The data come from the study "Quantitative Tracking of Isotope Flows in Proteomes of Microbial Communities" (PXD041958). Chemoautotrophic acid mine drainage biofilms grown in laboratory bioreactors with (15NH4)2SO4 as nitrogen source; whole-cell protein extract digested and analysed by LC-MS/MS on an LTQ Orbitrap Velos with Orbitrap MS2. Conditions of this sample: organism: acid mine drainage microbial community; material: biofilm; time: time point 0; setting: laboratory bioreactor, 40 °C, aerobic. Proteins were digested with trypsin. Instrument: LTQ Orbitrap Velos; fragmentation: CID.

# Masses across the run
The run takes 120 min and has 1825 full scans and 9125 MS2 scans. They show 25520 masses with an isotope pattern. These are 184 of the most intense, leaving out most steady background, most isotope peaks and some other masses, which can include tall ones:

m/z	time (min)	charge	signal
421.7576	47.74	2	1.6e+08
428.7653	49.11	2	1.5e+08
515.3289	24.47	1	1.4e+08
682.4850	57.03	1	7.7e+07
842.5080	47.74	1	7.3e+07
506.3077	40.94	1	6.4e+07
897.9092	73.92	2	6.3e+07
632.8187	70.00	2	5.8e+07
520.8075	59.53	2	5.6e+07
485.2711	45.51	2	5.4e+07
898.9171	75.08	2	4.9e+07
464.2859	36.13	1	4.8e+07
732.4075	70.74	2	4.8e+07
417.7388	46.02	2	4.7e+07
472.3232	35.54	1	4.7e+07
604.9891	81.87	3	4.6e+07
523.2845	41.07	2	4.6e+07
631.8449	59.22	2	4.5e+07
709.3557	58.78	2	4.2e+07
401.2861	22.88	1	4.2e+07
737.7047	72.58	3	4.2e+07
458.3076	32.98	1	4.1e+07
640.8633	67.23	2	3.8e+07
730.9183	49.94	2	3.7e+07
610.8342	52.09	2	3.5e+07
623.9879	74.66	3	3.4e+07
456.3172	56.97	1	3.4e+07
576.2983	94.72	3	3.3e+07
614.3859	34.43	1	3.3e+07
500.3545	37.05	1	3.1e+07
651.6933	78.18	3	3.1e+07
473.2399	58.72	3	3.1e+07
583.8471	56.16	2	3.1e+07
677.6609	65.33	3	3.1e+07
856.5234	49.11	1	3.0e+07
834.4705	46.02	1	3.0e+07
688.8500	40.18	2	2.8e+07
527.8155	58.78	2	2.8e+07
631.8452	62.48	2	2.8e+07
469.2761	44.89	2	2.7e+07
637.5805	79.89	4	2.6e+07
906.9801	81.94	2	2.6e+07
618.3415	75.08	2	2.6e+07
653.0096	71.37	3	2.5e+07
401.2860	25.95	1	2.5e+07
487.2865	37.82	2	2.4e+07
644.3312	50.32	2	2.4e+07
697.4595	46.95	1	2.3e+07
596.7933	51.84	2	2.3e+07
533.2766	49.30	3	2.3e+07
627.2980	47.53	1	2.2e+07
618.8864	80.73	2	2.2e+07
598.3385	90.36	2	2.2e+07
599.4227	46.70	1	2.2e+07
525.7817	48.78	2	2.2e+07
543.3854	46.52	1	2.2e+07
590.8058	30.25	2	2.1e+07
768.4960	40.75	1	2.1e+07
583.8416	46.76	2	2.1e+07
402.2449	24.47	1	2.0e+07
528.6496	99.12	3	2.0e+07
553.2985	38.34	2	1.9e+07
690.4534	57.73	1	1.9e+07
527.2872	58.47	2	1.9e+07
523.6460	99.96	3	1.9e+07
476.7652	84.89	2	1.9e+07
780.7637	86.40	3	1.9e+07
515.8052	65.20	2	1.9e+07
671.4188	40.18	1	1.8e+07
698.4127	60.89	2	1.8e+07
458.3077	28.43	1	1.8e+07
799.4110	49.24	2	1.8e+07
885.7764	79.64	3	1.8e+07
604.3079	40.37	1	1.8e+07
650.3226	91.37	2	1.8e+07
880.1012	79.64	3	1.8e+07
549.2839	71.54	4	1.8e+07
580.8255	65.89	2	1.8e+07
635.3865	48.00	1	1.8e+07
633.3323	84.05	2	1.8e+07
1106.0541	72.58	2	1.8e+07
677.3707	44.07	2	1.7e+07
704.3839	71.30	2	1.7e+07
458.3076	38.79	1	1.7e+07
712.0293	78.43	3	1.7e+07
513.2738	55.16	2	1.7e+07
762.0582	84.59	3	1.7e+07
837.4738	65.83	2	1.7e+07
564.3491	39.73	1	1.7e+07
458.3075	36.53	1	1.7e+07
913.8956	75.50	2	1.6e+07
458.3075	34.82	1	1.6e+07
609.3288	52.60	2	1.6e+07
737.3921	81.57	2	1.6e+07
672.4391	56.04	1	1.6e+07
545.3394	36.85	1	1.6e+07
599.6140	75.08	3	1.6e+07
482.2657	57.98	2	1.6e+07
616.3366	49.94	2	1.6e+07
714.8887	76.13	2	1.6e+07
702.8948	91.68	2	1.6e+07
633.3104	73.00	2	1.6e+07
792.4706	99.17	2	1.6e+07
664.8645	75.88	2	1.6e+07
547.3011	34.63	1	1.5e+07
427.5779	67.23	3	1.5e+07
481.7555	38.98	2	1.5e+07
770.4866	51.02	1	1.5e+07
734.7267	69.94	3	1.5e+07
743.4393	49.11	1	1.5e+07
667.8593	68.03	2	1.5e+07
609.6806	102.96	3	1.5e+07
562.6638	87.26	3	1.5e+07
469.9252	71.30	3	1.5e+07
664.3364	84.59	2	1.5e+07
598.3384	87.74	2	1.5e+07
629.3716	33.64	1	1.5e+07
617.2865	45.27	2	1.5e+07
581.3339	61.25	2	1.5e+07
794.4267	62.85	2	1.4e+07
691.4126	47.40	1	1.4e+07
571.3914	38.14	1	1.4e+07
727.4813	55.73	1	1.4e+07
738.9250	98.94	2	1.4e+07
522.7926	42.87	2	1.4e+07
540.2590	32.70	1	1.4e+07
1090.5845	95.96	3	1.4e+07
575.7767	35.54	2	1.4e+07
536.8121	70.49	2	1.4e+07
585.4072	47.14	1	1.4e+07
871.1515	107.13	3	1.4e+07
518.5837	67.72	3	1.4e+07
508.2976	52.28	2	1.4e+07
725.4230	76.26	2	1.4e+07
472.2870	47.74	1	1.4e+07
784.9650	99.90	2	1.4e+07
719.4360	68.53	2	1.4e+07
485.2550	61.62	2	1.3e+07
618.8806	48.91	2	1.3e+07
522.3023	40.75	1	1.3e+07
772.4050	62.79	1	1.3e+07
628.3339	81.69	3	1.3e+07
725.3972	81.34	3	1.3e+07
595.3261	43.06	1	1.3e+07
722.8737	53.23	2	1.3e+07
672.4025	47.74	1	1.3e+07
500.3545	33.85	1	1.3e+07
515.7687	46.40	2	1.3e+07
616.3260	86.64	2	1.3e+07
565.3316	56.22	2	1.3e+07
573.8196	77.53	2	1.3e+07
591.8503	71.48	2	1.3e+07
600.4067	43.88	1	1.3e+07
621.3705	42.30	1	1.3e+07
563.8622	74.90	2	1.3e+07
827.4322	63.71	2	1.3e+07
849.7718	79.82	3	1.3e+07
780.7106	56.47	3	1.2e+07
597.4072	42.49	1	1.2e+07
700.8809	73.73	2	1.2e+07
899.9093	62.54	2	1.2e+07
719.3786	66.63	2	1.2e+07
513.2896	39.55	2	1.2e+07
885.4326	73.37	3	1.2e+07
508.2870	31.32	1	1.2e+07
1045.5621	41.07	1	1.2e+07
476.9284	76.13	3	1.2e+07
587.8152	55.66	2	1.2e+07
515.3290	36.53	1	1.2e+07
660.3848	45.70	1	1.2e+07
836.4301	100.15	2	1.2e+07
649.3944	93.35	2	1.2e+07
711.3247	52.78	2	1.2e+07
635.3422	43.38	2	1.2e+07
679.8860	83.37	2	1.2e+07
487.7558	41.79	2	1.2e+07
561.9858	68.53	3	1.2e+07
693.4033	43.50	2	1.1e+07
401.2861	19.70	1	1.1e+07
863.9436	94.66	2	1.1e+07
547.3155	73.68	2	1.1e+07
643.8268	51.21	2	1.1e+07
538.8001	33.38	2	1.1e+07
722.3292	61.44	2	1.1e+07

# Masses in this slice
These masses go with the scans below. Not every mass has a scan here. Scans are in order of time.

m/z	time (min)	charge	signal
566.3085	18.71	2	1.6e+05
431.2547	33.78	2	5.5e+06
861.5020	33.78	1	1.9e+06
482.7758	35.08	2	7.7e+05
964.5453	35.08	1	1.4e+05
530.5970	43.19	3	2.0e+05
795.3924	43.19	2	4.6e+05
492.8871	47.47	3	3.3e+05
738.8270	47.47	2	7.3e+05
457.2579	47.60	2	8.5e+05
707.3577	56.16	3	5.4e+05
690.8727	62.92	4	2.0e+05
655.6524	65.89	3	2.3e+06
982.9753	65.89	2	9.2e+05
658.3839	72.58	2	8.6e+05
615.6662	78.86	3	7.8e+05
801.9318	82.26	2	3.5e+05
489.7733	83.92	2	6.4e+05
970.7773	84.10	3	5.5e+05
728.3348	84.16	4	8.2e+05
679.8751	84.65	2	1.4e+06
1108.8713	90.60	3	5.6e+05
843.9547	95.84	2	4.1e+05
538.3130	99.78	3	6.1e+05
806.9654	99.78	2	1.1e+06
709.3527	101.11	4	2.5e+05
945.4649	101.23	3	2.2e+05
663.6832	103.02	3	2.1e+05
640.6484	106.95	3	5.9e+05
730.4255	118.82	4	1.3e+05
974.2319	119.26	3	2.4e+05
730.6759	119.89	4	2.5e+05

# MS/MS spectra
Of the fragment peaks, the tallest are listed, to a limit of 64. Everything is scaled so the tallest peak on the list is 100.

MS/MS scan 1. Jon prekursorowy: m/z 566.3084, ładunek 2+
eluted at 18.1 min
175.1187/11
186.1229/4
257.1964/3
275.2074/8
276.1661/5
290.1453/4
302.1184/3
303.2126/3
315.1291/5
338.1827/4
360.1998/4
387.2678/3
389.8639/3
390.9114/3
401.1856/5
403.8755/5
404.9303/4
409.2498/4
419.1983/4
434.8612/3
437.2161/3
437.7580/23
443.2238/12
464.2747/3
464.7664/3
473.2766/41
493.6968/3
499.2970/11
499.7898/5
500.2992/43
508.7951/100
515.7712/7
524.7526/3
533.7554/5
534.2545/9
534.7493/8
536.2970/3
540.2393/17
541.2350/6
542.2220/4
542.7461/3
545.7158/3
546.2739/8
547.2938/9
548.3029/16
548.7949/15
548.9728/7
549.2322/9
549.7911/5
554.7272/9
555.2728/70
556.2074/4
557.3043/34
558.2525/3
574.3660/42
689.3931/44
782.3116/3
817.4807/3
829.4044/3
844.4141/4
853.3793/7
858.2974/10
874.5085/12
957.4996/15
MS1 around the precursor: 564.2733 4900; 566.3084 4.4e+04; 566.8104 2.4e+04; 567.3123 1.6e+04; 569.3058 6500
Peak assignments: y(1) +R at 175.1187 | y(2) +K at 303.2126 | y(5) +GTI at 574.3660 | y(6) +D at 689.3931 | y(7) +K at 817.4807 | y(7)^2 at 409.2498 | y(8) +G at 874.5085 | y(8)^2 at 437.7580 | y(9)^2 +A at 473.2766 | y(10)^2 +A at 508.7951 | b(4) at 315.1291 | b(5) +K at 443.2238 | b(6) +D at 558.2525 | b(9) +GTI at 829.4044 | b(10) +K at 957.4996 | y(9)-H2O^2 at 464.2747 | y(9)-NH3^2 at 464.7664 | y(10)-H2O^2 at 499.7898 | b(6)-H2O at 540.2393 | precursor-H2O^2 at 557.3043 | internal GK at 186.1229
Shortlist:
1. DAAGKDGTIKR (confidence 99%)

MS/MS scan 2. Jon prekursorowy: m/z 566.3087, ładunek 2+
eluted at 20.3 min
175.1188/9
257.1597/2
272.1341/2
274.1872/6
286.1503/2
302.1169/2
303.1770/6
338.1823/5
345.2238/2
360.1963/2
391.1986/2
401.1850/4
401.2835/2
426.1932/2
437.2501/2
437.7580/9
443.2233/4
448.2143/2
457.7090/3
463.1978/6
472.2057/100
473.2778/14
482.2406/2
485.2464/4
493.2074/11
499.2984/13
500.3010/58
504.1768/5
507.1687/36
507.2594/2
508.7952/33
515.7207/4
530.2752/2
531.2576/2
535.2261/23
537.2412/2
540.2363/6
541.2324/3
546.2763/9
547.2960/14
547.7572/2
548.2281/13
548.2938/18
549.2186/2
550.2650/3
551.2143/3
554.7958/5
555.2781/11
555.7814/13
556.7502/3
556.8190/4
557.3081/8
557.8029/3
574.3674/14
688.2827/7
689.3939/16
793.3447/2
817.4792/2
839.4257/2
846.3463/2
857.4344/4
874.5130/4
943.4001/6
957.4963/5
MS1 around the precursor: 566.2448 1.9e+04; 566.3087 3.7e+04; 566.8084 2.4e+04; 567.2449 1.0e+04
Same precursor as scan 1, but 2 min later. Shared peaks include that scan's y(1), y(5), y(6), y(7), y(8), y(8)^2, y(9)^2 and y(10)^2.
Peak assignments: y(1) +R at 175.1188 | y(5) at 574.3674 | y(6) +D at 689.3939 | y(7) +K at 817.4792 | y(8) +G at 874.5130 | y(8)^2 at 437.7580 | y(9)^2 +A at 473.2778 | y(10)^2 +A at 508.7952 | b(5) at 443.2233 | b(10) at 957.4963 | b(5)-NH3 at 426.1932 | b(6)-H2O at 540.2363 | precursor-H2O^2 at 557.3081 | precursor-NH3^2 at 557.8029 | internal AGK at 257.1597
Shortlist:
1. DAAGKDGTIKR (confidence 99%)

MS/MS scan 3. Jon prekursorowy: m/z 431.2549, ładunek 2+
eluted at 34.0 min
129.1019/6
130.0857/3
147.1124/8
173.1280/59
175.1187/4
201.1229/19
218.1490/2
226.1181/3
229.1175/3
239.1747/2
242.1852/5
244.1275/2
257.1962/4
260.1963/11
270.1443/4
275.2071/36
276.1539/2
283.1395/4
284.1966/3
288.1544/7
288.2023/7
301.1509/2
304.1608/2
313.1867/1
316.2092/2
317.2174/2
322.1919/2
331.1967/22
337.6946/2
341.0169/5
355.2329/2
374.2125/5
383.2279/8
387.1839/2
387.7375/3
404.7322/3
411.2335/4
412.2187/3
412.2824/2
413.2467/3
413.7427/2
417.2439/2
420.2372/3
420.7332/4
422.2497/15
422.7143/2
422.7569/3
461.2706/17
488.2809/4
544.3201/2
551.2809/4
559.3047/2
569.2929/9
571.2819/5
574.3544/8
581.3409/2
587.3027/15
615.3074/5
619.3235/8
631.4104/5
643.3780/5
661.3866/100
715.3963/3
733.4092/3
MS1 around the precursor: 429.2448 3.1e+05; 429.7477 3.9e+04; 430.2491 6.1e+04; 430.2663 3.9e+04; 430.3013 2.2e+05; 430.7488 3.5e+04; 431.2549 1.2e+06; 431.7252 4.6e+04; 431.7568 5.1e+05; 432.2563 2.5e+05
Peak assignments: y(1) +K at 147.1124 | y(2) +K at 275.2071 | y(4) +GE at 461.2706 | y(5) +L at 574.3544 | y(6) +S at 661.3866 | y(6)^2 at 331.1967 | y(7)^2 +I at 387.7375 | b(2) +SI at 201.1229 | b(3) +S at 288.1544 | b(6) +LGE at 587.3027 | b(7) +K at 715.3963 | y(1)-H2O at 129.1019 | y(1)-NH3 at 130.0857 | y(2)-H2O at 257.1962 | y(6)-H2O at 643.3780 | y(6)-H2O^2 at 322.1919 | b(3)-H2O at 270.1443 | b(4)-H2O at 383.2279 | b(6)-H2O at 569.2929 | a(2) at 173.1280 | a(6) at 559.3047 | precursor-H2O^2 at 422.2497 | internal SLGE at 387.1839
Shortlist:
1. SISLGEKK (confidence 99%)

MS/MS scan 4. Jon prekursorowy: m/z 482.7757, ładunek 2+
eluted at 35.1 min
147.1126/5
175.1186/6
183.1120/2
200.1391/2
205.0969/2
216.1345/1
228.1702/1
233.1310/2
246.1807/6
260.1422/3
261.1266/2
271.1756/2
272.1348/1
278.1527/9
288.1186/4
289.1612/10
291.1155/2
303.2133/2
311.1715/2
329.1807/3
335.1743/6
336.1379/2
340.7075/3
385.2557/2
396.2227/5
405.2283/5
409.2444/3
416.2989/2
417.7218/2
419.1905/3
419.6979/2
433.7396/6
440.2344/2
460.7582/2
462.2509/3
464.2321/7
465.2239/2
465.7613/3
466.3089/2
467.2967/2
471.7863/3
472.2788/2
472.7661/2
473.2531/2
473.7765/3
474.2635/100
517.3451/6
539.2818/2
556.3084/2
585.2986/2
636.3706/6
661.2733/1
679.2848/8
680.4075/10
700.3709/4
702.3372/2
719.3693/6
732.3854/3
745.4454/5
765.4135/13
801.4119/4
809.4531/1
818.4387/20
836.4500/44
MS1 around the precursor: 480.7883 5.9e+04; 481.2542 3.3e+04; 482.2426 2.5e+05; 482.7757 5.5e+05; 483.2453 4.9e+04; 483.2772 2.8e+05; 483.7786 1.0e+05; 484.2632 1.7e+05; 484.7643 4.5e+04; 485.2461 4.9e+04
Peak assignments: y(1) +K at 147.1126 | y(2) +V at 246.1807 | y(3) +Y at 409.2444 | y(5) +NL at 636.3706 | y(6) +E at 765.4135 | y(7) +A at 836.4500 | b(2) +KA at 200.1391 | b(3) +E at 329.1807 | b(5) +NL at 556.3084 | b(6) +Y at 719.3693 | b(7) +V at 818.4387 | y(2)-H2O at 228.1702 | b(2)-NH3 at 183.1120 | b(3)-H2O at 311.1715 | b(5)-NH3 at 539.2818 | b(7)-NH3 at 801.4119 | precursor-NH3^2 at 474.2635
Shortlist:
1. KAENLYVK (confidence 99%)

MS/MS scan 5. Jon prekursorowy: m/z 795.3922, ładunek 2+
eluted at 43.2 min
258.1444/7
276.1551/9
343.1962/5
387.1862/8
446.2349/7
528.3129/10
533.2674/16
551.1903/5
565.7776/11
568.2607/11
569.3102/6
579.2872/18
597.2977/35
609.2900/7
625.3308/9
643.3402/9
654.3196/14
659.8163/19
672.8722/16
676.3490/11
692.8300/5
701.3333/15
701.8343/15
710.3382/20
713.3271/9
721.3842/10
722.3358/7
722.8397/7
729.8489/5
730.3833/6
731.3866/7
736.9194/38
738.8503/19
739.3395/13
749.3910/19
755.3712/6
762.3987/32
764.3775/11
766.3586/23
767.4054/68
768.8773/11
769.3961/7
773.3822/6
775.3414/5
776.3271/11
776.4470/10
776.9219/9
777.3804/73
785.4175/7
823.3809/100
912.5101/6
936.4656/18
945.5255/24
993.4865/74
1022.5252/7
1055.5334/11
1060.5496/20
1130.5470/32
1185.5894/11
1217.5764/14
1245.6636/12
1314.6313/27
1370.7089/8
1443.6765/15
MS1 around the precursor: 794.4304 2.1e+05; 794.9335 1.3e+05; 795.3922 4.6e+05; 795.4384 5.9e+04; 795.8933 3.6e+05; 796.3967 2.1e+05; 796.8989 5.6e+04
Peak assignments: y(2) +EK at 276.1551 | y(4) +YE at 568.2607 | y(6) +PT at 766.3586 | y(7) +G at 823.3809 | y(8) +I at 936.4656 | y(9) +G at 993.4865 | y(10) +H at 1130.5470 | y(10)^2 at 565.7776 | y(11) +S at 1217.5764 | y(11)^2 at 609.2900 | y(12)^2 +T at 659.8163 | y(13)^2 +T at 710.3382 | y(14)^2 +G at 738.8503 | b(6) at 597.2977 | b(7) +G at 654.3196 | b(8) +I at 767.4054 | b(11) +GPT at 1022.5252 | b(12) +Y at 1185.5894 | b(13) +E at 1314.6313 | b(14) +E at 1443.6765 | b(14)^2 at 722.3358 | y(2)-H2O at 258.1444 | y(3)-H2O at 387.1862 | y(13)-H2O^2 at 701.3333 | y(14)-H2O^2 at 729.8489 | b(6)-H2O at 579.2872 | b(8)-H2O at 749.3910 | y(13)-H2O^2 M+1 at 701.8343 | b(14)^2 M+1 at 722.8397
Shortlist:
1. IGTTSHGIGPTYEEK (confidence 99%)

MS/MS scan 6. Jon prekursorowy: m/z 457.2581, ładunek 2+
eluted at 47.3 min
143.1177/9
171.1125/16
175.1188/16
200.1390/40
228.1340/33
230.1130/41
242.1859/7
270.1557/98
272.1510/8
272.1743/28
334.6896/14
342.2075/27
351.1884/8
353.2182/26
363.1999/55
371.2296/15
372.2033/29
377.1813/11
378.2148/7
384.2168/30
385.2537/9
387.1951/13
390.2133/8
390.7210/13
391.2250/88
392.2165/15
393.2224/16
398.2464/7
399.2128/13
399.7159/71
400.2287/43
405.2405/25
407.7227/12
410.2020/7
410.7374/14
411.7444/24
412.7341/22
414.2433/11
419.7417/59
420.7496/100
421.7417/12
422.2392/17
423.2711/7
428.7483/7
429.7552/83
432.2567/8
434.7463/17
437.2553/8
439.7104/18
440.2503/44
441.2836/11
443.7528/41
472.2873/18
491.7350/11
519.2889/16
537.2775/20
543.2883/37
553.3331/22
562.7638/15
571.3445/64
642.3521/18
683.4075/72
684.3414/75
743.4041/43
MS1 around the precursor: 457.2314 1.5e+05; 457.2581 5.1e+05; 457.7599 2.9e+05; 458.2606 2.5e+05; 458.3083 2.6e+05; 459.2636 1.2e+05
Peak assignments: none
Shortlist: none found

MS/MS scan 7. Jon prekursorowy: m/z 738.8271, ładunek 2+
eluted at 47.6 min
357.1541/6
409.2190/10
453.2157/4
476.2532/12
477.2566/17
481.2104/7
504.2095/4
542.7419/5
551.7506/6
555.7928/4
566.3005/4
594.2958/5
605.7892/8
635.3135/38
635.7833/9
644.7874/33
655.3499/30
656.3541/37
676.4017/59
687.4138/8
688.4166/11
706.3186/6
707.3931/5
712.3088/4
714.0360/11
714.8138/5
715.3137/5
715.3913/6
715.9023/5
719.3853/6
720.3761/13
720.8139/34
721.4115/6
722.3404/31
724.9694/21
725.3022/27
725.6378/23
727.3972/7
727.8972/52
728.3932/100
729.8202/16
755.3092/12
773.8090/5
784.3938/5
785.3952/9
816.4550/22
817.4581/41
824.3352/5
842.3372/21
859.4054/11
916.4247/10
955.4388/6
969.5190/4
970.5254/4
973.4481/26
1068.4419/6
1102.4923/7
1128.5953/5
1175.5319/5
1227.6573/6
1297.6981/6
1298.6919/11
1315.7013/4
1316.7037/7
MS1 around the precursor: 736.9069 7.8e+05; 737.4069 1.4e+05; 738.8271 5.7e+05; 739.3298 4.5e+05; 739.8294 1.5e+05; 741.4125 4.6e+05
Peak assignments: y(3) +FSR at 409.2190 | y(5) +PE at 635.3135 | y(6) +S at 722.3404 | y(7) +H at 859.4054 | y(8) +G at 916.4247 | y(9) +G at 973.4481 | y(10) +E at 1102.4923 | y(10)^2 at 551.7506 | y(11)^2 +W at 644.7874 | b(4) at 504.2095 | b(7) +GGH at 755.3092 | b(8) +S at 842.3372 | b(10) +PE at 1068.4419 | y(9)-H2O at 955.4388 | y(10)-H2O^2 at 542.7419 | y(11)-H2O^2 at 635.7833 | b(3)-H2O at 357.1541 | b(8)-H2O at 824.3352 | precursor-H2O^2 at 729.8202
Shortlist:
1. STWEGGHSPEFSR (confidence 99%)

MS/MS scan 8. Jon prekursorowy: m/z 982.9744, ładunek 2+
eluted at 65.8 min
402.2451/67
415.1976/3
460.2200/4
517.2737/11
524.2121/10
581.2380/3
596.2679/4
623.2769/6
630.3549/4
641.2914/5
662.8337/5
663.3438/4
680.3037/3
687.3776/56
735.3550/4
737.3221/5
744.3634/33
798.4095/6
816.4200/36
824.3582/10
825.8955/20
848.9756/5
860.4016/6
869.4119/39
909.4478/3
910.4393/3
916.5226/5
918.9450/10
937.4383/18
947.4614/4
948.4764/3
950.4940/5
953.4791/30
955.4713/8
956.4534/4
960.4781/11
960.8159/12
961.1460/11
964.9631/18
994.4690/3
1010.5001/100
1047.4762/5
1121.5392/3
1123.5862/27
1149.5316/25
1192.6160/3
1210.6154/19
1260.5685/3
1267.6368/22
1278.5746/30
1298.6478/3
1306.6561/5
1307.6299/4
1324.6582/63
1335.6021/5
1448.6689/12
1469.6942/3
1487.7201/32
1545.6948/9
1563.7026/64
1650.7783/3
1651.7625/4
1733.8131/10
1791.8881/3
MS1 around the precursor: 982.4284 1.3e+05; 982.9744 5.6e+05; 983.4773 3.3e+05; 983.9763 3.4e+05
Peak assignments: y(4) at 402.2451 | y(5) +D at 517.2737 | y(6) +L at 630.3549 | y(7) +G at 687.3776 | y(8) +E at 816.4200 | y(9) +H at 953.4791 | y(10) +G at 1010.5001 | y(11) +I at 1123.5862 | y(12) +S at 1210.6154 | y(13) +G at 1267.6368 | y(14) +G at 1324.6582 | y(14)^2 at 662.8337 | y(15) +Y at 1487.7201 | y(15)^2 at 744.3634 | y(16) +Y at 1650.7783 | y(16)^2 at 825.8955 | y(17)^2 +S at 869.4119 | y(18)^2 +V at 918.9450 | y(19)^2 +G at 947.4614 | b(6) at 641.2914 | b(12) at 1149.5316 | b(13) +E at 1278.5746 | b(14) +G at 1335.6021 | b(15) +L at 1448.6689 | b(16) +D at 1563.7026 | b(18) +GL at 1733.8131 | y(8)-H2O at 798.4095 | y(12)-H2O at 1192.6160 | y(14)-H2O at 1306.6561 | y(14)-NH3 at 1307.6299 | y(15)-H2O^2 at 735.3550 | y(17)-H2O^2 at 860.4016 | y(18)-NH3^2 at 910.4393 | b(5)-H2O at 460.2200 | b(6)-H2O at 623.2769 | b(7)-H2O at 680.3037 | b(8)-H2O at 737.3221 | b(9)-H2O at 824.3582 | b(10)-H2O at 937.4383 | b(11)-H2O at 994.4690 | b(13)-H2O at 1260.5685 | b(16)-H2O at 1545.6948 | a(12) at 1121.5392
Shortlist:
1. AGVSYYGGSIGHEGLDGLGR (confidence 99%)

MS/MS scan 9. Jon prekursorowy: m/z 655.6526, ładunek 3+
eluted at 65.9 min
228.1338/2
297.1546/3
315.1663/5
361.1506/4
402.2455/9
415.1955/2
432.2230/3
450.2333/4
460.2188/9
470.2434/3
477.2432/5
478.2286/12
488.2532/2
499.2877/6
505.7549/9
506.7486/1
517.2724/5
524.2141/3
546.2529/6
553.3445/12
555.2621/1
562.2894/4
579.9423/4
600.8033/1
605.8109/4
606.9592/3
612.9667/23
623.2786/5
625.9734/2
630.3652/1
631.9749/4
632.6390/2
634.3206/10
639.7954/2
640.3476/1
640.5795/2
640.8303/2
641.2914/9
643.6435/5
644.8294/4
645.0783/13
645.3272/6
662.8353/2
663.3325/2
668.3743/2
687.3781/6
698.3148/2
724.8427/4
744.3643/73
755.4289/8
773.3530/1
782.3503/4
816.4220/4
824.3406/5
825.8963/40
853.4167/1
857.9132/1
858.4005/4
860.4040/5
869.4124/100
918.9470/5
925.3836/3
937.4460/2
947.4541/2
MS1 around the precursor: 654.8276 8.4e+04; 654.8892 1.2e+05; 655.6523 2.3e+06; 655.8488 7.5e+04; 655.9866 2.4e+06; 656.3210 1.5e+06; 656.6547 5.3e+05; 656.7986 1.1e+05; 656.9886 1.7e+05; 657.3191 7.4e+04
Same neutral mass as scan 8, in a different charge state and at about the same time. Recurring here: scan 8's y(7), y(8), y(14)^2, y(15)^2, y(16)^2, y(17)^2, y(18)^2 and y(19)^2.
Peak assignments: y(4) at 402.2455 | y(5) +D at 517.2724 | y(7) +GL at 687.3781 | y(8) +E at 816.4220 | y(9)^2 +H at 477.2432 | y(10)^2 +G at 505.7549 | y(12)^2 +SI at 605.8109 | y(13)^2 +G at 634.3206 | y(14)^2 +G at 662.8353 | y(15)^2 +Y at 744.3643 | y(16)^2 +Y at 825.8963 | y(17)^2 +S at 869.4124 | y(17)^3 at 579.9423 | y(18)^2 +V at 918.9470 | y(18)^3 at 612.9667 | y(19)^2 +G at 947.4541 | y(19)^3 at 631.9749 | b(3) +AGV at 228.1338 | b(4) +S at 315.1663 | b(5) +Y at 478.2286 | b(6) +Y at 641.2914 | b(7) +G at 698.3148 | b(13)^2 at 639.7954 | b(15)^2 +GL at 724.8427 | b(16)^2 +D at 782.3503 | y(17)-H2O^2 at 860.4040 | b(4)-H2O at 297.1546 | b(5)-H2O at 460.2188 | b(6)-H2O at 623.2786 | b(10)-H2O at 937.4460 | b(16)-H2O^2 at 773.3530 | b(18)-H2O^2 at 858.4005 | a(5) at 450.2333 | y(14)^2 M+1 at 663.3325
Shortlist:
1. AGVSYYGGSIGHEGLDGLGR (confidence 99%)

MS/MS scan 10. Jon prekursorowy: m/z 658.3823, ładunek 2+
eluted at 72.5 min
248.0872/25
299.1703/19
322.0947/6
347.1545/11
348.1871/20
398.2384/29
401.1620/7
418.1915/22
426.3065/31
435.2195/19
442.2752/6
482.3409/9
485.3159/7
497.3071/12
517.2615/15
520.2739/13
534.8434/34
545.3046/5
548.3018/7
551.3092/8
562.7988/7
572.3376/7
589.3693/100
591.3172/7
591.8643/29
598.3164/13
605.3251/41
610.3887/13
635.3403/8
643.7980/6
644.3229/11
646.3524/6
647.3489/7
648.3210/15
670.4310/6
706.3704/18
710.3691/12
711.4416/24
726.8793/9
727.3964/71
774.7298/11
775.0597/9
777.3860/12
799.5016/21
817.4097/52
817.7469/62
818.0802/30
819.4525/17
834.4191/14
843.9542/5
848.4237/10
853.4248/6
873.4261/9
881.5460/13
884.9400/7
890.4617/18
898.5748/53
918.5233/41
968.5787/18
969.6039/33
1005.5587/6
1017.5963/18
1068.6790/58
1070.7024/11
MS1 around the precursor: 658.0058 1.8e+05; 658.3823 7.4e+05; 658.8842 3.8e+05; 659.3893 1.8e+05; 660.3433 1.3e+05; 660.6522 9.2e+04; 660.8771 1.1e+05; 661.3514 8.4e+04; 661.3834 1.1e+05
Peak assignments: y(4) at 348.1871 | y(5) +S at 435.2195 | y(6) +L at 548.3018 | y(7) +G at 605.3251 | y(8) +T at 706.3704 | y(9) +I at 819.4525 | y(10) +V at 918.5233 | y(11) +V at 1017.5963 | b(3) +NAL at 299.1703 | b(4) +V at 398.2384 | b(5) +V at 497.3071 | b(6) +I at 610.3887 | b(7) +T at 711.4416 | b(9) +GL at 881.5460 | b(10) +S at 968.5787 | y(5)-NH3 at 418.1915
Shortlist:
1. NALVVITGLSGSGK (confidence 99%)

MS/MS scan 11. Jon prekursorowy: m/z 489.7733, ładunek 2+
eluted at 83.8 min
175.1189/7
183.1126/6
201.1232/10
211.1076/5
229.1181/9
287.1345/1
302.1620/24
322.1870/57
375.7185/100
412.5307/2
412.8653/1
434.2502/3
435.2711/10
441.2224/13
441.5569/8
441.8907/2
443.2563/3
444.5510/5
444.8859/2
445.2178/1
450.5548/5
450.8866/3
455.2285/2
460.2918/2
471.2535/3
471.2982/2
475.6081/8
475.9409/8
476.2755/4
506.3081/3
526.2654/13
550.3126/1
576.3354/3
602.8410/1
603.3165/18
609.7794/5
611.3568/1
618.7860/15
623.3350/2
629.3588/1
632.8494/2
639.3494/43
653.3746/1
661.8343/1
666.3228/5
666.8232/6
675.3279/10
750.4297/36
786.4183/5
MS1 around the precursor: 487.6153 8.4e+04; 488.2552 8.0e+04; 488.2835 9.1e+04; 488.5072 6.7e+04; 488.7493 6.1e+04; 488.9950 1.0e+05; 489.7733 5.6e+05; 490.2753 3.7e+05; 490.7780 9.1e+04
Peak assignments: y(1) +R at 175.1189 | y(2) +F at 322.1870 | y(3) +L at 435.2711 | y(4) +A at 506.3081 | y(5) +F at 653.3746 | y(6) +P at 750.4297 | y(6)^2 at 375.7185 | b(2) +EV at 229.1181 | b(2)-H2O at 211.1076 | b(4)-H2O at 455.2285 | b(5)-H2O at 526.2654 | b(6)-H2O at 639.3494 | b(7)-H2O at 786.4183 | a(2) at 201.1232
Shortlist:
1. EVPFALFR (confidence 99%)

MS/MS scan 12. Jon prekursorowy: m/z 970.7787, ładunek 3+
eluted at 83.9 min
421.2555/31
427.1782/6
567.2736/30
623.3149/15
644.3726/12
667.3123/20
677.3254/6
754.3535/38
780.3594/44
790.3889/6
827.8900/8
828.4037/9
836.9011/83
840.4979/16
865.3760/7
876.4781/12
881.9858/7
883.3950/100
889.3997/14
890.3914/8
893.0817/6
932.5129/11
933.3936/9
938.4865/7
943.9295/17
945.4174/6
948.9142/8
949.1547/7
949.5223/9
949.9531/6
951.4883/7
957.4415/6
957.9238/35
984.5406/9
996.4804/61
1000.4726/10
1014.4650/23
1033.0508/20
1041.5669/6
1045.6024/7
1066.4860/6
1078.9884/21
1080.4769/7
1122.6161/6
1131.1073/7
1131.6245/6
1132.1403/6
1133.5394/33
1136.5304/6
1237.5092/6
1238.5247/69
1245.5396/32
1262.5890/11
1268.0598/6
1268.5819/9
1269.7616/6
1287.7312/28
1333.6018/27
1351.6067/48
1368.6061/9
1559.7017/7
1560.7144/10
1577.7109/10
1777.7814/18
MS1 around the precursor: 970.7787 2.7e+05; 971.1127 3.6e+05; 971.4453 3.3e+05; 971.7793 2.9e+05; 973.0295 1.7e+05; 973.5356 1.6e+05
Peak assignments: y(3) +FVR at 421.2555 | y(5) +SD at 623.3149 | y(6) +M at 754.3535 | y(7) +Q[+0.9840] at 883.3950 | y(8) +I at 996.4804 | y(9) +H at 1133.5394 | y(9)^2 at 567.2736 | y(10) +E at 1262.5890 | y(11)^2 +A at 667.3123 | y(13) +PE at 1559.7017 | y(13)^2 at 780.3594 | y(14)^2 +L at 836.9011 | b(10) at 1238.5247 | b(11) +L at 1351.6067 | b(13) +PE at 1577.7109 | b(15) +AE at 1777.7814 | b(15)^2 at 889.3997 | b(16)^2 +H at 957.9238 | b(17)^2 +I at 1014.4650 | b(18)^2 +Q[+0.9840] at 1078.9884 | b(21)^2 +MSD at 1245.5396 | b(23)^2 +FV at 1368.6061 | y(7)-H2O at 865.3760 | y(14)-H2O^2 at 827.8900 | b(16)-H2O^2 at 948.9142 | internal PEAE at 427.1782 | internal PEAEHI at 677.3254 | y(13) M+1 at 1560.7144
Shortlist:
1. IMMSNNFREDLPEAEHIQ[+0.9840]MSDFVR (confidence 99%)

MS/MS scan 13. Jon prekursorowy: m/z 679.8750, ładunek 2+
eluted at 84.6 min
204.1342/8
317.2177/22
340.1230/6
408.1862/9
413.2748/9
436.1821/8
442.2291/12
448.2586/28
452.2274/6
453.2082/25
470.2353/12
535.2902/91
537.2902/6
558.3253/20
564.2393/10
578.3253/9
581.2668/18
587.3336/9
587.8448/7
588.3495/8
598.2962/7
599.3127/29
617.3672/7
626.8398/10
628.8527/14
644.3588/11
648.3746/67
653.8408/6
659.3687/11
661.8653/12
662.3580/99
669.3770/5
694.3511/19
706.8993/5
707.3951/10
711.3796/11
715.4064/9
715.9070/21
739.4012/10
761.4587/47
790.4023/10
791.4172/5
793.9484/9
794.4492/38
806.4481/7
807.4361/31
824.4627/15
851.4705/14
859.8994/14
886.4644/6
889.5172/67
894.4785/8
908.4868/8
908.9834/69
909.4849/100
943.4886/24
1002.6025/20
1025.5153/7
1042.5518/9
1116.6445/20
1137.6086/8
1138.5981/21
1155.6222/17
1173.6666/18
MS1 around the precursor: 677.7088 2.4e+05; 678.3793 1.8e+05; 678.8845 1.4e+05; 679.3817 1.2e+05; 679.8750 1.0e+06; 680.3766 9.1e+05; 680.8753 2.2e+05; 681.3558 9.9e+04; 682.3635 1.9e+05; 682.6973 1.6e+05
Peak assignments: y(2) +GK at 204.1342 | y(3) +L at 317.2177 | y(4) +M at 448.2586 | y(5) +S at 535.2902 | y(6) +L at 648.3746 | y(7) +I at 761.4587 | y(8) +Q at 889.5172 | y(9) +L at 1002.6025 | y(10) +N at 1116.6445 | y(11) +G at 1173.6666 | y(11)^2 at 587.3336 | y(12)^2 +N at 644.3588 | b(5) at 470.2353 | b(6) +Q at 598.2962 | b(7) +I at 711.3796 | b(8) +L at 824.4627 | b(11) +SML at 1155.6222 | y(11)-H2O^2 at 578.3253 | b(4)-NH3 at 340.1230 | b(5)-H2O at 452.2274 | b(5)-NH3 at 453.2082 | b(6)-NH3 at 581.2668 | b(7)-NH3 at 694.3511 | b(8)-H2O at 806.4481 | b(8)-NH3 at 807.4361 | b(10)-NH3 at 1025.5153 | b(11)-H2O at 1137.6086 | b(11)-NH3 at 1138.5981
Shortlist:
1. ANGNLQILSMLGK (confidence 99%)

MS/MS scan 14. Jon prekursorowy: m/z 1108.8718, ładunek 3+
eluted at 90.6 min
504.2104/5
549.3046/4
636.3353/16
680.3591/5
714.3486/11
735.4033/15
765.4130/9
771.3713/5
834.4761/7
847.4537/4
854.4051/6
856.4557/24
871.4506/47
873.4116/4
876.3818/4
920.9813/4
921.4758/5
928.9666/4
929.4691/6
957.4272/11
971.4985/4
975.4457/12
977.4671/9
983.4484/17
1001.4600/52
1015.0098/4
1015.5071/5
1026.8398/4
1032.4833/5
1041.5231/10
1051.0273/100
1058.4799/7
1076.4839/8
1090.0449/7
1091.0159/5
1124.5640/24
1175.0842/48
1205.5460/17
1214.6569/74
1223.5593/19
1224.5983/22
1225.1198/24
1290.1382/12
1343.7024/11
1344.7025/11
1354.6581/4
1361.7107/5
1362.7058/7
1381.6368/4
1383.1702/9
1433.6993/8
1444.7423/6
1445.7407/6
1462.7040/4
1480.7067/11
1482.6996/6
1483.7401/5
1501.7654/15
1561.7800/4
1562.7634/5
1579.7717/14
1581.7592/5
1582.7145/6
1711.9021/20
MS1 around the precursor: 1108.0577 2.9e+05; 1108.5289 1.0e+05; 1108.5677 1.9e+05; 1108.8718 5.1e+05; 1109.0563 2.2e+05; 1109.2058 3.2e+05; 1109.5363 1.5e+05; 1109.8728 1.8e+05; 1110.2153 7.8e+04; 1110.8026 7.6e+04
Peak assignments: y(12)^2 at 680.3591 | y(14)^2 +AV at 765.4130 | y(16)^2 +PD at 871.4506 | y(17)^2 +D at 928.9666 | y(19)^2 +PF at 1051.0273 | y(20)^2 +F at 1124.5640 | y(21)^2 +T at 1175.0842 | y(23)^2 +MV at 1290.1382 | y(25)^2 +GE at 1383.1702 | y(26)^2 +T at 1433.6993 | b(8) at 876.3818 | b(9) +V at 975.4457 | b(10) +T at 1076.4839 | b(11) +F at 1223.5593 | b(14) +PFD at 1582.7145 | b(9)-H2O at 957.4272 | b(10)-H2O at 1058.4799 | b(11)-H2O at 1205.5460 | y(17)^2 M+1 at 929.4691
Shortlist:
1. LDTQTGEMVTFPFDPDAVRPQSFQISPSGR picked at isotope +1 (confidence 90%)

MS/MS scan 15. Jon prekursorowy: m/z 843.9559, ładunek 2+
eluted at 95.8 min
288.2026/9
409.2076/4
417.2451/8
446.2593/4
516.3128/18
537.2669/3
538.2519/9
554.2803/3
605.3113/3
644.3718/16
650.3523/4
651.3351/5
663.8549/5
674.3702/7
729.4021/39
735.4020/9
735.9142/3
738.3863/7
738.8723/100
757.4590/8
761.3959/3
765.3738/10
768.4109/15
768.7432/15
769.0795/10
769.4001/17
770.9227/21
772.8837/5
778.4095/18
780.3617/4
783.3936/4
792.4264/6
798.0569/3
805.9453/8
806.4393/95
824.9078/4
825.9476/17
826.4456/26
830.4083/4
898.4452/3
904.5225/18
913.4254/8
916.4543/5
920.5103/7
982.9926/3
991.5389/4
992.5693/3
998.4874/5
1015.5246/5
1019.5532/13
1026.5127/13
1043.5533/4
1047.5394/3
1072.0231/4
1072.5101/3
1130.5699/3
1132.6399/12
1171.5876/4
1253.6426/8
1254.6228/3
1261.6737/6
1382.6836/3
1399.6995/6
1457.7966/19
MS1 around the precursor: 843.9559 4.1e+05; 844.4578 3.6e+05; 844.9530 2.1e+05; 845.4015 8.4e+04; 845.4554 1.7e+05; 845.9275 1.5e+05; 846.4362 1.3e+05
Peak assignments: y(2) +RL at 288.2026 | y(3) +E at 417.2451 | y(4) +V at 516.3128 | y(5) +Q at 644.3718 | y(6) +L at 757.4590 | y(7) +F at 904.5225 | y(8) +D at 1019.5532 | y(9) +L at 1132.6399 | y(10) +E at 1261.6737 | y(12) +PV at 1457.7966 | y(12)^2 at 729.4021 | b(7) at 783.3936 | b(9) +FL at 1043.5533 | b(10) +Q at 1171.5876 | b(12) +VE at 1399.6995 | b(13)^2 +R at 778.4095 | y(13)-H2O^2 at 770.9227 | b(4)-NH3 at 409.2076 | b(5)-H2O at 537.2669 | b(5)-NH3 at 538.2519 | b(6)-H2O at 650.3523 | b(6)-NH3 at 651.3351 | b(7)-H2O at 765.3738 | b(8)-NH3 at 913.4254 | b(9)-NH3 at 1026.5127 | b(11)-NH3 at 1253.6426 | b(12)-NH3 at 1382.6836 | b(13)-H2O^2 at 769.4001 | internal PVELD at 554.2803
Shortlist:
1. QTPVELDFLQVERL (confidence 99%)

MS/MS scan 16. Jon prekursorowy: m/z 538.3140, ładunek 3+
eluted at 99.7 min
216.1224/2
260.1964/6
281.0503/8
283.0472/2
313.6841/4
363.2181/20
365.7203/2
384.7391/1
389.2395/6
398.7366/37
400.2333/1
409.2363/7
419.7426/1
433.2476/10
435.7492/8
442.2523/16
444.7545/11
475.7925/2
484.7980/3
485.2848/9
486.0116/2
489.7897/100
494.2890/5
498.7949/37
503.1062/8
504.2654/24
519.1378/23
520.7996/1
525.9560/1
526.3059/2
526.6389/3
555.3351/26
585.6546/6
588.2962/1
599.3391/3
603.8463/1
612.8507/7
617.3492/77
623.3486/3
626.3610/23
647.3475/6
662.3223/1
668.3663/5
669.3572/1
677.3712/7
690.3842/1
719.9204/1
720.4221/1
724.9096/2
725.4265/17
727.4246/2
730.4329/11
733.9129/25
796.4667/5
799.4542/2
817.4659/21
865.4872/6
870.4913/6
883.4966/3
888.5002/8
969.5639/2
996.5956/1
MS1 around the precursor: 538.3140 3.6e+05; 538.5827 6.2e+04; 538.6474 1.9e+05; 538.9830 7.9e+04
Peak assignments: y(2) +LK at 260.1964 | y(3) +E at 389.2395 | y(4) +N[+0.9840] at 504.2654 | y(5) +I at 617.3492 | y(6) +I at 730.4329 | y(6)^2 at 365.7203 | y(7) +S at 817.4659 | y(7)^2 at 409.2363 | y(8) +A at 888.5002 | y(8)^2 at 444.7545 | y(9)^2 +V at 494.2890 | b(6) at 626.3610 | b(6)^2 at 313.6841 | b(7) +V at 725.4265 | b(7)^2 at 363.2181 | b(8) +A at 796.4667 | b(8)^2 at 398.7366 | b(9) +S at 883.4966 | b(9)^2 at 442.2523 | b(10)^2 +I at 498.7949 | b(12)^2 +IN[+0.9840] at 612.8507 | b(13)^2 +E at 677.3712 | b(14)^2 +L at 733.9129 | y(5)-H2O at 599.3391 | y(7)-H2O at 799.4542 | y(7)-H2O^2 at 400.2333 | y(8)-H2O at 870.4913 | y(8)-H2O^2 at 435.7492 | y(9)-H2O at 969.5639 | y(9)-H2O^2 at 485.2848 | y(10)-H2O^2 at 520.7996 | b(9)-H2O at 865.4872 | b(9)-H2O^2 at 433.2476 | b(10)-H2O^2 at 489.7897 | b(12)-H2O^2 at 603.8463 | b(13)-H2O^2 at 668.3663 | b(14)-H2O^2 at 724.9096
Shortlist:
1. RGIDLAVASIIN[+0.9840]ELK (confidence 99%)

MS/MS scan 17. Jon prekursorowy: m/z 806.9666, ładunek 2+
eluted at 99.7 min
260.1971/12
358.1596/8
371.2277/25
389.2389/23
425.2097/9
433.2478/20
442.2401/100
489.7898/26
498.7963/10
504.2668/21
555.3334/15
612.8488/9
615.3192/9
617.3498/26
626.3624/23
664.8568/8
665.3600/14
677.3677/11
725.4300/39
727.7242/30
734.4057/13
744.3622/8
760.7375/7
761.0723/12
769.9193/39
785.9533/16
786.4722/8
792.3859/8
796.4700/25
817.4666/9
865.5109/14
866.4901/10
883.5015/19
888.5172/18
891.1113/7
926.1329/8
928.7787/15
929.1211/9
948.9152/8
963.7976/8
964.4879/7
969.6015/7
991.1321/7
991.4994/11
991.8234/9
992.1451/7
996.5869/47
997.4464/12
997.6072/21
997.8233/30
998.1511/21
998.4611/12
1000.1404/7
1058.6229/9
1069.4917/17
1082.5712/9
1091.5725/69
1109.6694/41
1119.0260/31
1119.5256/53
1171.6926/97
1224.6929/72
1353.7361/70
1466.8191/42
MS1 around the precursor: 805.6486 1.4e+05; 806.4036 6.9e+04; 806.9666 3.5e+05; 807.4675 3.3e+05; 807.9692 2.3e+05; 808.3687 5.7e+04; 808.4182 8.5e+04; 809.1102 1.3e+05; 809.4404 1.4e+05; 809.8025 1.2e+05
The same neutral mass as scan 16, at another charge and at about the same time. Shared peaks include that scan's b(10)^2, b(12)^2, b(13)^2, y(2), y(3), y(4), y(5) and y(7).
Peak assignments: y(2) +LK at 260.1971 | y(3) +E at 389.2389 | y(4) +N[+0.9840] at 504.2668 | y(5) +I at 617.3498 | y(7) +SI at 817.4666 | y(11) at 1171.6926 | b(4) at 442.2401 | b(6) +LA at 626.3624 | b(7) +V at 725.4300 | b(8) +A at 796.4700 | b(9) +S at 883.5015 | b(10) +I at 996.5869 | b(10)^2 at 498.7963 | b(11) +I at 1109.6694 | b(12) +N[+0.9840] at 1224.6929 | b(12)^2 at 612.8488 | b(13) +E at 1353.7361 | b(13)^2 at 677.3677 | b(14) +L at 1466.8191 | y(3)-H2O at 371.2277 | b(4)-NH3 at 425.2097 | b(9)-H2O^2 at 433.2478 | b(10)-H2O^2 at 489.7898 | internal IN[+0.9840]E at 358.1596
Shortlist:
1. RGIDLAVASIIN[+0.9840]ELK (confidence 99%)

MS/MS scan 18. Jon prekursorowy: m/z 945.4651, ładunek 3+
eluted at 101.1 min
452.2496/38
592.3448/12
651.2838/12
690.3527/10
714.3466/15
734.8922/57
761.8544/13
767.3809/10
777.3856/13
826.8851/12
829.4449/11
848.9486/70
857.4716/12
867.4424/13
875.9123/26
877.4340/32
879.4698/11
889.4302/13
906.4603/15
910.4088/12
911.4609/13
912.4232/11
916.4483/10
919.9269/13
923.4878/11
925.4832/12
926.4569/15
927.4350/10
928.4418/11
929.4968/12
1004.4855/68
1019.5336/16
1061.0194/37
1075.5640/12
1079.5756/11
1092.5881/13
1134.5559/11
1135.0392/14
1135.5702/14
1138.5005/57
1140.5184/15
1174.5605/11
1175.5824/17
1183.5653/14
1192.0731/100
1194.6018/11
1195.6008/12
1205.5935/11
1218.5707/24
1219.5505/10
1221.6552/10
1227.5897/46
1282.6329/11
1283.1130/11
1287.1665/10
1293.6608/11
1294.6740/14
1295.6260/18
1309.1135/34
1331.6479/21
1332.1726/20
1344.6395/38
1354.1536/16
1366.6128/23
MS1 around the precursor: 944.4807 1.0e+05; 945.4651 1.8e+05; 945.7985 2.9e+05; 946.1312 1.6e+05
Peak assignments: y(4) at 452.2496 | y(6) +FD at 714.3466 | y(13)^2 at 734.8922 | y(15)^2 +ID at 848.9486 | y(16)^2 +D at 906.4603 | b(10) at 1138.5005 | b(12) +ID at 1366.6128 | b(13)^2 +R at 761.8544 | b(15)^2 +EV at 875.9123 | b(18)^2 +SGI at 1004.4855 | b(19)^2 +I at 1061.0194 | b(20)^2 +F at 1134.5559 | b(21)^2 +D at 1192.0731 | b(22)^2 +A at 1227.5897 | b(23)^2 +Y at 1309.1135 | b(24)^2 +A at 1344.6395 | y(8)-NH3 at 923.4878 | y(12)-H2O at 1294.6740 | b(21)-NH3^2 at 1183.5653 | b(22)-H2O^2 at 1218.5707
Shortlist:
1. RDYSESTAIDIDREVSGIIFDAYAK (confidence 99%)

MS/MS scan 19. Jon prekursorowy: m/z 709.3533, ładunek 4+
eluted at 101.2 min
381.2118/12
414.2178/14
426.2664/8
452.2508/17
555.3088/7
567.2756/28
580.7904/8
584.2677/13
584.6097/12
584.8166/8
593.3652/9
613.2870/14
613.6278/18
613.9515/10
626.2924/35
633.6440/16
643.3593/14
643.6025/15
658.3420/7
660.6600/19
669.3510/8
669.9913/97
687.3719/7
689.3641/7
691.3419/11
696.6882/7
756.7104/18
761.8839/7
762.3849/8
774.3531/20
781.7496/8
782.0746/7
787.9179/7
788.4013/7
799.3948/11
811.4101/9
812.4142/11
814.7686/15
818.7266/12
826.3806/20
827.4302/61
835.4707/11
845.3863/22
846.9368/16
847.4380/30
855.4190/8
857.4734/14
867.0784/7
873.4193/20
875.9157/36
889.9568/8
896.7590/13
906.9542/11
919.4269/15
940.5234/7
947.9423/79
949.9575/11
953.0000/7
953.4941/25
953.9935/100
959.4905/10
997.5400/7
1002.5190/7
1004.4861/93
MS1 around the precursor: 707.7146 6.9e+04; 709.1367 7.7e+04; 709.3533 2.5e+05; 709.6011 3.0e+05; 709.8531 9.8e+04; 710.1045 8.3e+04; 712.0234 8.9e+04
The same neutral mass as scan 18, at another charge and at about the same time. Recurring here: scan 18's b(15)^2, b(18)^2 and y(4).
Peak assignments: y(3) +YAK at 381.2118 | y(4) +A at 452.2508 | y(5) +D at 567.2756 | y(7) +IF at 827.4302 | y(7)^2 at 414.2178 | y(8) +I at 940.5234 | y(9) +G at 997.5400 | b(11)^2 at 626.2924 | b(14)^2 +DRE at 826.3806 | b(15)^2 +V at 875.9157 | b(16)^2 +S at 919.4269 | b(16)^3 at 613.2870 | b(17)^2 +G at 947.9423 | b(18)^2 +I at 1004.4861 | b(18)^3 at 669.9913 | b(20)^3 +IF at 756.7104 | b(22)^3 +DA at 818.7266 | b(24)^3 +YA at 896.7590 | y(17)-H2O^2 at 953.9935
Shortlist:
1. RDYSESTAIDIDREVSGIIFDAYAK (confidence 90%)

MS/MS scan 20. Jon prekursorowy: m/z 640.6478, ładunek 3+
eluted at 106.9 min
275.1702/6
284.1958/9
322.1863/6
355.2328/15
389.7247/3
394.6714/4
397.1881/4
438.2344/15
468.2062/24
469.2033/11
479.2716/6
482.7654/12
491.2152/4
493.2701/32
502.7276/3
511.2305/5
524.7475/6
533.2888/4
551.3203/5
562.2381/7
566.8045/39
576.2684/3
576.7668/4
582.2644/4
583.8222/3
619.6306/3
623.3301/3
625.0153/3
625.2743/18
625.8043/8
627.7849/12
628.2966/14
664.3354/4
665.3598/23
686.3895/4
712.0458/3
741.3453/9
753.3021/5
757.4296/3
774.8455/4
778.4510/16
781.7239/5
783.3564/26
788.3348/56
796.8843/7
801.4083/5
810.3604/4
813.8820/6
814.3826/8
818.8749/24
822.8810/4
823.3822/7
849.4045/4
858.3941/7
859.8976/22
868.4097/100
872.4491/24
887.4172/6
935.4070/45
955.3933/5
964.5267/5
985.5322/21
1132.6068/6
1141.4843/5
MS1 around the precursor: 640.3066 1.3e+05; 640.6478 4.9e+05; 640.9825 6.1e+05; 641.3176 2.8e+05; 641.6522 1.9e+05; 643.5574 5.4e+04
Peak assignments: y(3) +CFK at 397.1881 | y(4) +N at 511.2305 | y(5) +N at 625.2743 | y(6) +Y at 788.3348 | y(6)^2 at 394.6714 | y(7) +F at 935.4070 | y(7)^2 at 468.2062 | y(8)^2 +I at 524.7475 | y(9)^2 +D at 582.2644 | y(13)^2 at 783.3564 | y(14)^2 +A at 818.8749 | y(15)^2 +V at 868.4097 | b(3) +AIV at 284.1958 | b(4) +A at 355.2328 | b(7) +PSF at 686.3895 | b(8) +A at 757.4296 | b(9) +D at 872.4491 | b(10) +I at 985.5322 | b(11) +F at 1132.6068 | y(13)-NH3^2 at 774.8455 | y(14)-NH3^2 at 810.3604 | y(15)-NH3^2 at 859.8976
Shortlist:
1. AIVAPSFADIFYNNCFK (confidence 99%)

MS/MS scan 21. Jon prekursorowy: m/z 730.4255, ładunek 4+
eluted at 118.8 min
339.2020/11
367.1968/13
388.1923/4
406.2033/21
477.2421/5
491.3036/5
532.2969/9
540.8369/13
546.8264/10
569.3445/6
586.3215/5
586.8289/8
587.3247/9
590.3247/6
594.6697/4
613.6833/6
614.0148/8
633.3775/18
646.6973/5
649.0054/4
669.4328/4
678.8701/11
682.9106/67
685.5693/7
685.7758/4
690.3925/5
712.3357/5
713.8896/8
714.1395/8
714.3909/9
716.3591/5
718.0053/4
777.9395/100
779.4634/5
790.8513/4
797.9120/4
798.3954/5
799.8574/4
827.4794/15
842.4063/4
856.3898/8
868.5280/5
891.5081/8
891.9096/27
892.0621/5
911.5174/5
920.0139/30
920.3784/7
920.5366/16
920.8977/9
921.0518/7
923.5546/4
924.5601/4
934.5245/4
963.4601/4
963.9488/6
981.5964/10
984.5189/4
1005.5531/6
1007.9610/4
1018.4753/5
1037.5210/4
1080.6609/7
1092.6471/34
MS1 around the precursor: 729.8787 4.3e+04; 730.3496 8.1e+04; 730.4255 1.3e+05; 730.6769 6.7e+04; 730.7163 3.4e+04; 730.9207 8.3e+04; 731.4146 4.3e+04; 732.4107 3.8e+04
Peak assignments: y(12)^2 at 678.8701 | y(14)^2 +VV at 777.9395 | y(15)^2 +V at 827.4794 | y(16)^2 +Q at 891.5081 | y(16)^3 at 594.6697 | y(17)^2 +G at 920.0139 | y(17)^3 at 613.6833 | y(18)^3 +V at 646.6973 | b(8) at 868.5280 | b(9) +I at 981.5964 | b(9)^2 at 491.3036 | b(10) +V at 1080.6609 | b(10)^2 at 540.8369 | b(11)^2 +G at 569.3445 | b(12)^2 +Q at 633.3775 | b(13)^2 +V at 682.9106 | y(17)^3 M+1 at 614.0148
Shortlist:
1. VILKDLADIVGQVVVPIQ[+0.9840]NVTELKEGK (confidence 40%)
2. VILKDLADIVGQVVVPIQN[+0.9840]VTELKEGK (confidence 20%)
3. none of these (confidence 40%)

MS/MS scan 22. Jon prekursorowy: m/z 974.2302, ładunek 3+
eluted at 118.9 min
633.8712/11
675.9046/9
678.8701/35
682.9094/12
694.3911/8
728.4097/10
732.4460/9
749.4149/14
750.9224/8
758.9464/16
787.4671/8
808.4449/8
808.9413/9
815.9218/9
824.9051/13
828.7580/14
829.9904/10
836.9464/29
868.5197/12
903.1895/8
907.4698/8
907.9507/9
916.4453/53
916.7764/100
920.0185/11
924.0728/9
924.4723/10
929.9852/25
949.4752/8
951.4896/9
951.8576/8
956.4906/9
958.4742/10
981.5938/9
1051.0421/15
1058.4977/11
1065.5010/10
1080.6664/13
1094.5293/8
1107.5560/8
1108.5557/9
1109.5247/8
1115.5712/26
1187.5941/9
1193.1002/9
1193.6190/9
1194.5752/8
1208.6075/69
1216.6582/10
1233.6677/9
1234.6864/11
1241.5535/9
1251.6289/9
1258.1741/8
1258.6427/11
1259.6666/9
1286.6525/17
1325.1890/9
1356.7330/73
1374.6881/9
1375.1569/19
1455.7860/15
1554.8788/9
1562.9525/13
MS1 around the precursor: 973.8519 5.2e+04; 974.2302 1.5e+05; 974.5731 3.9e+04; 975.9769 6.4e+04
Peak assignments: y(11) at 1259.6666 | y(12) +P at 1356.7330 | y(12)^2 at 678.8701 | y(13) +V at 1455.7860 | y(13)^2 at 728.4097 | y(14) +V at 1554.8788 | y(17)^2 +GQV at 920.0185 | b(8) at 868.5197 | b(9) +I at 981.5938 | b(10) +V at 1080.6664 | b(13)^2 +GQV at 682.9094 | b(14)^2 +V at 732.4460 | b(15) +V at 1562.9525
Shortlist:
1. VILKDLADIVGQVVVPIQN[+0.9840]VTELKEGK picked at isotope +2 (confidence 40%)
2. VILKDLADIVGQVVVPIQ[+0.9840]NVTELKEGK picked at isotope +2 (confidence 10%)
3. none of these (confidence 50%)

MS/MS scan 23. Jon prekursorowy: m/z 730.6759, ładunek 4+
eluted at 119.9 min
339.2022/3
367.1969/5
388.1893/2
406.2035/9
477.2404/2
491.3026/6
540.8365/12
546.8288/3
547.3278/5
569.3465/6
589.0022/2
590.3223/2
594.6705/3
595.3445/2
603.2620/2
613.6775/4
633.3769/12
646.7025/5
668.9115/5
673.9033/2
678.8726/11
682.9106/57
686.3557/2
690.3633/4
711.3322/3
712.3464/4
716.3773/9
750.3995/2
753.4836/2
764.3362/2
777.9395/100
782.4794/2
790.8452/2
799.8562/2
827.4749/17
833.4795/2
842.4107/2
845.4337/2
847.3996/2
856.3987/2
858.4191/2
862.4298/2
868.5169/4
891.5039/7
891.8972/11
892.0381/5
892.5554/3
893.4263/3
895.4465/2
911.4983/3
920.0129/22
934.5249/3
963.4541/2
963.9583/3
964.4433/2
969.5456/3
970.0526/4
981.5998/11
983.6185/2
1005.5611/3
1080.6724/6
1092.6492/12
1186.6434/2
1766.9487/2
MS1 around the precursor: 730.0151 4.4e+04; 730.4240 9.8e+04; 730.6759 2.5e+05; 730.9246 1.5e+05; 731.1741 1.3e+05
Peak assignments: y(12)^2 at 678.8726 | y(14)^2 +VV at 777.9395 | y(15)^2 +V at 827.4749 | y(16)^2 +Q at 891.5039 | y(16)^3 at 594.6705 | y(17)^2 +G at 920.0129 | y(17)^3 at 613.6775 | y(18)^2 +V at 969.5456 | y(18)^3 at 646.7025 | b(7) at 753.4836 | b(8) +D at 868.5169 | b(9) +I at 981.5998 | b(9)^2 at 491.3026 | b(10) +V at 1080.6724 | b(10)^2 at 540.8365 | b(11)^2 +G at 569.3465 | b(12)^2 +Q at 633.3769 | b(13)^2 +V at 682.9106 | y(17)-NH3^2 at 911.4983 | b(13)-H2O^2 at 673.9033 | internal PIQ at 339.2022 | y(18)^2 M+1 at 970.0526
Shortlist:
1. VILKDLADIVGQVVVPIQN[+0.9840]VTELKEGK picked at isotope +1 (confidence 45%)
2. VILKDLADIVGQVVVPIQ[+0.9840]NVTELKEGK picked at isotope +1 (confidence 10%)
3. none of these (confidence 45%)

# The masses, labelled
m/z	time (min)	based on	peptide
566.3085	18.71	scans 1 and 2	DAAGKDGTIKR
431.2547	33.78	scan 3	SISLGEKK
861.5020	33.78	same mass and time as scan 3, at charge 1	SISLGEKK
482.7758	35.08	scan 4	KAENLYVK
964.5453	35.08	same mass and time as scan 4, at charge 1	KAENLYVK
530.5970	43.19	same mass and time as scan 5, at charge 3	IGTTSHGIGPTYEEK
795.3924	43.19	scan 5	IGTTSHGIGPTYEEK
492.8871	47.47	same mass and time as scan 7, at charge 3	STWEGGHSPEFSR
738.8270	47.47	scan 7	STWEGGHSPEFSR
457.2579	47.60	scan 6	unknown
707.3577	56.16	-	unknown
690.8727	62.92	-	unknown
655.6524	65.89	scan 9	AGVSYYGGSIGHEGLDGLGR
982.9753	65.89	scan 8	AGVSYYGGSIGHEGLDGLGR
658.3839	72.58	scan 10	NALVVITGLSGSGK
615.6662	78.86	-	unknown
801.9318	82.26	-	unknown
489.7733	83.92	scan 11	EVPFALFR
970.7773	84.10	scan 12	IMMSNNFREDLPEAEHIQ[+0.9840]MSDFVR
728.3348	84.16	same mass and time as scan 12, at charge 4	IMMSNNFREDLPEAEHIQ[+0.9840]MSDFVR
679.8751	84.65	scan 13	ANGNLQILSMLGK
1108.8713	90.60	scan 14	LDTQTGEMVTFPFDPDAVRPQSFQISPSGR picked at isotope +1
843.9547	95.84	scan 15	QTPVELDFLQVERL
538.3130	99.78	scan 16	RGIDLAVASIIN[+0.9840]ELK
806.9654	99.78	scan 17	RGIDLAVASIIN[+0.9840]ELK
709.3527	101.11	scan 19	RDYSESTAIDIDREVSGIIFDAYAK
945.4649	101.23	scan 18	RDYSESTAIDIDREVSGIIFDAYAK
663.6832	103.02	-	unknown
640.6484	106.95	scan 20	AIVAPSFADIFYNNCFK
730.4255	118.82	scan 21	VILKDLADIVGQVVVPIQ[+0.9840]NVTELKEGK (only a guess)
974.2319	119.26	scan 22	VILKDLADIVGQVVVPIQN[+0.9840]VTELKEGK picked at isotope +2 (only a guess)
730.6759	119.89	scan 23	VILKDLADIVGQVVVPIQN[+0.9840]VTELKEGK picked at isotope +1 (only a guess)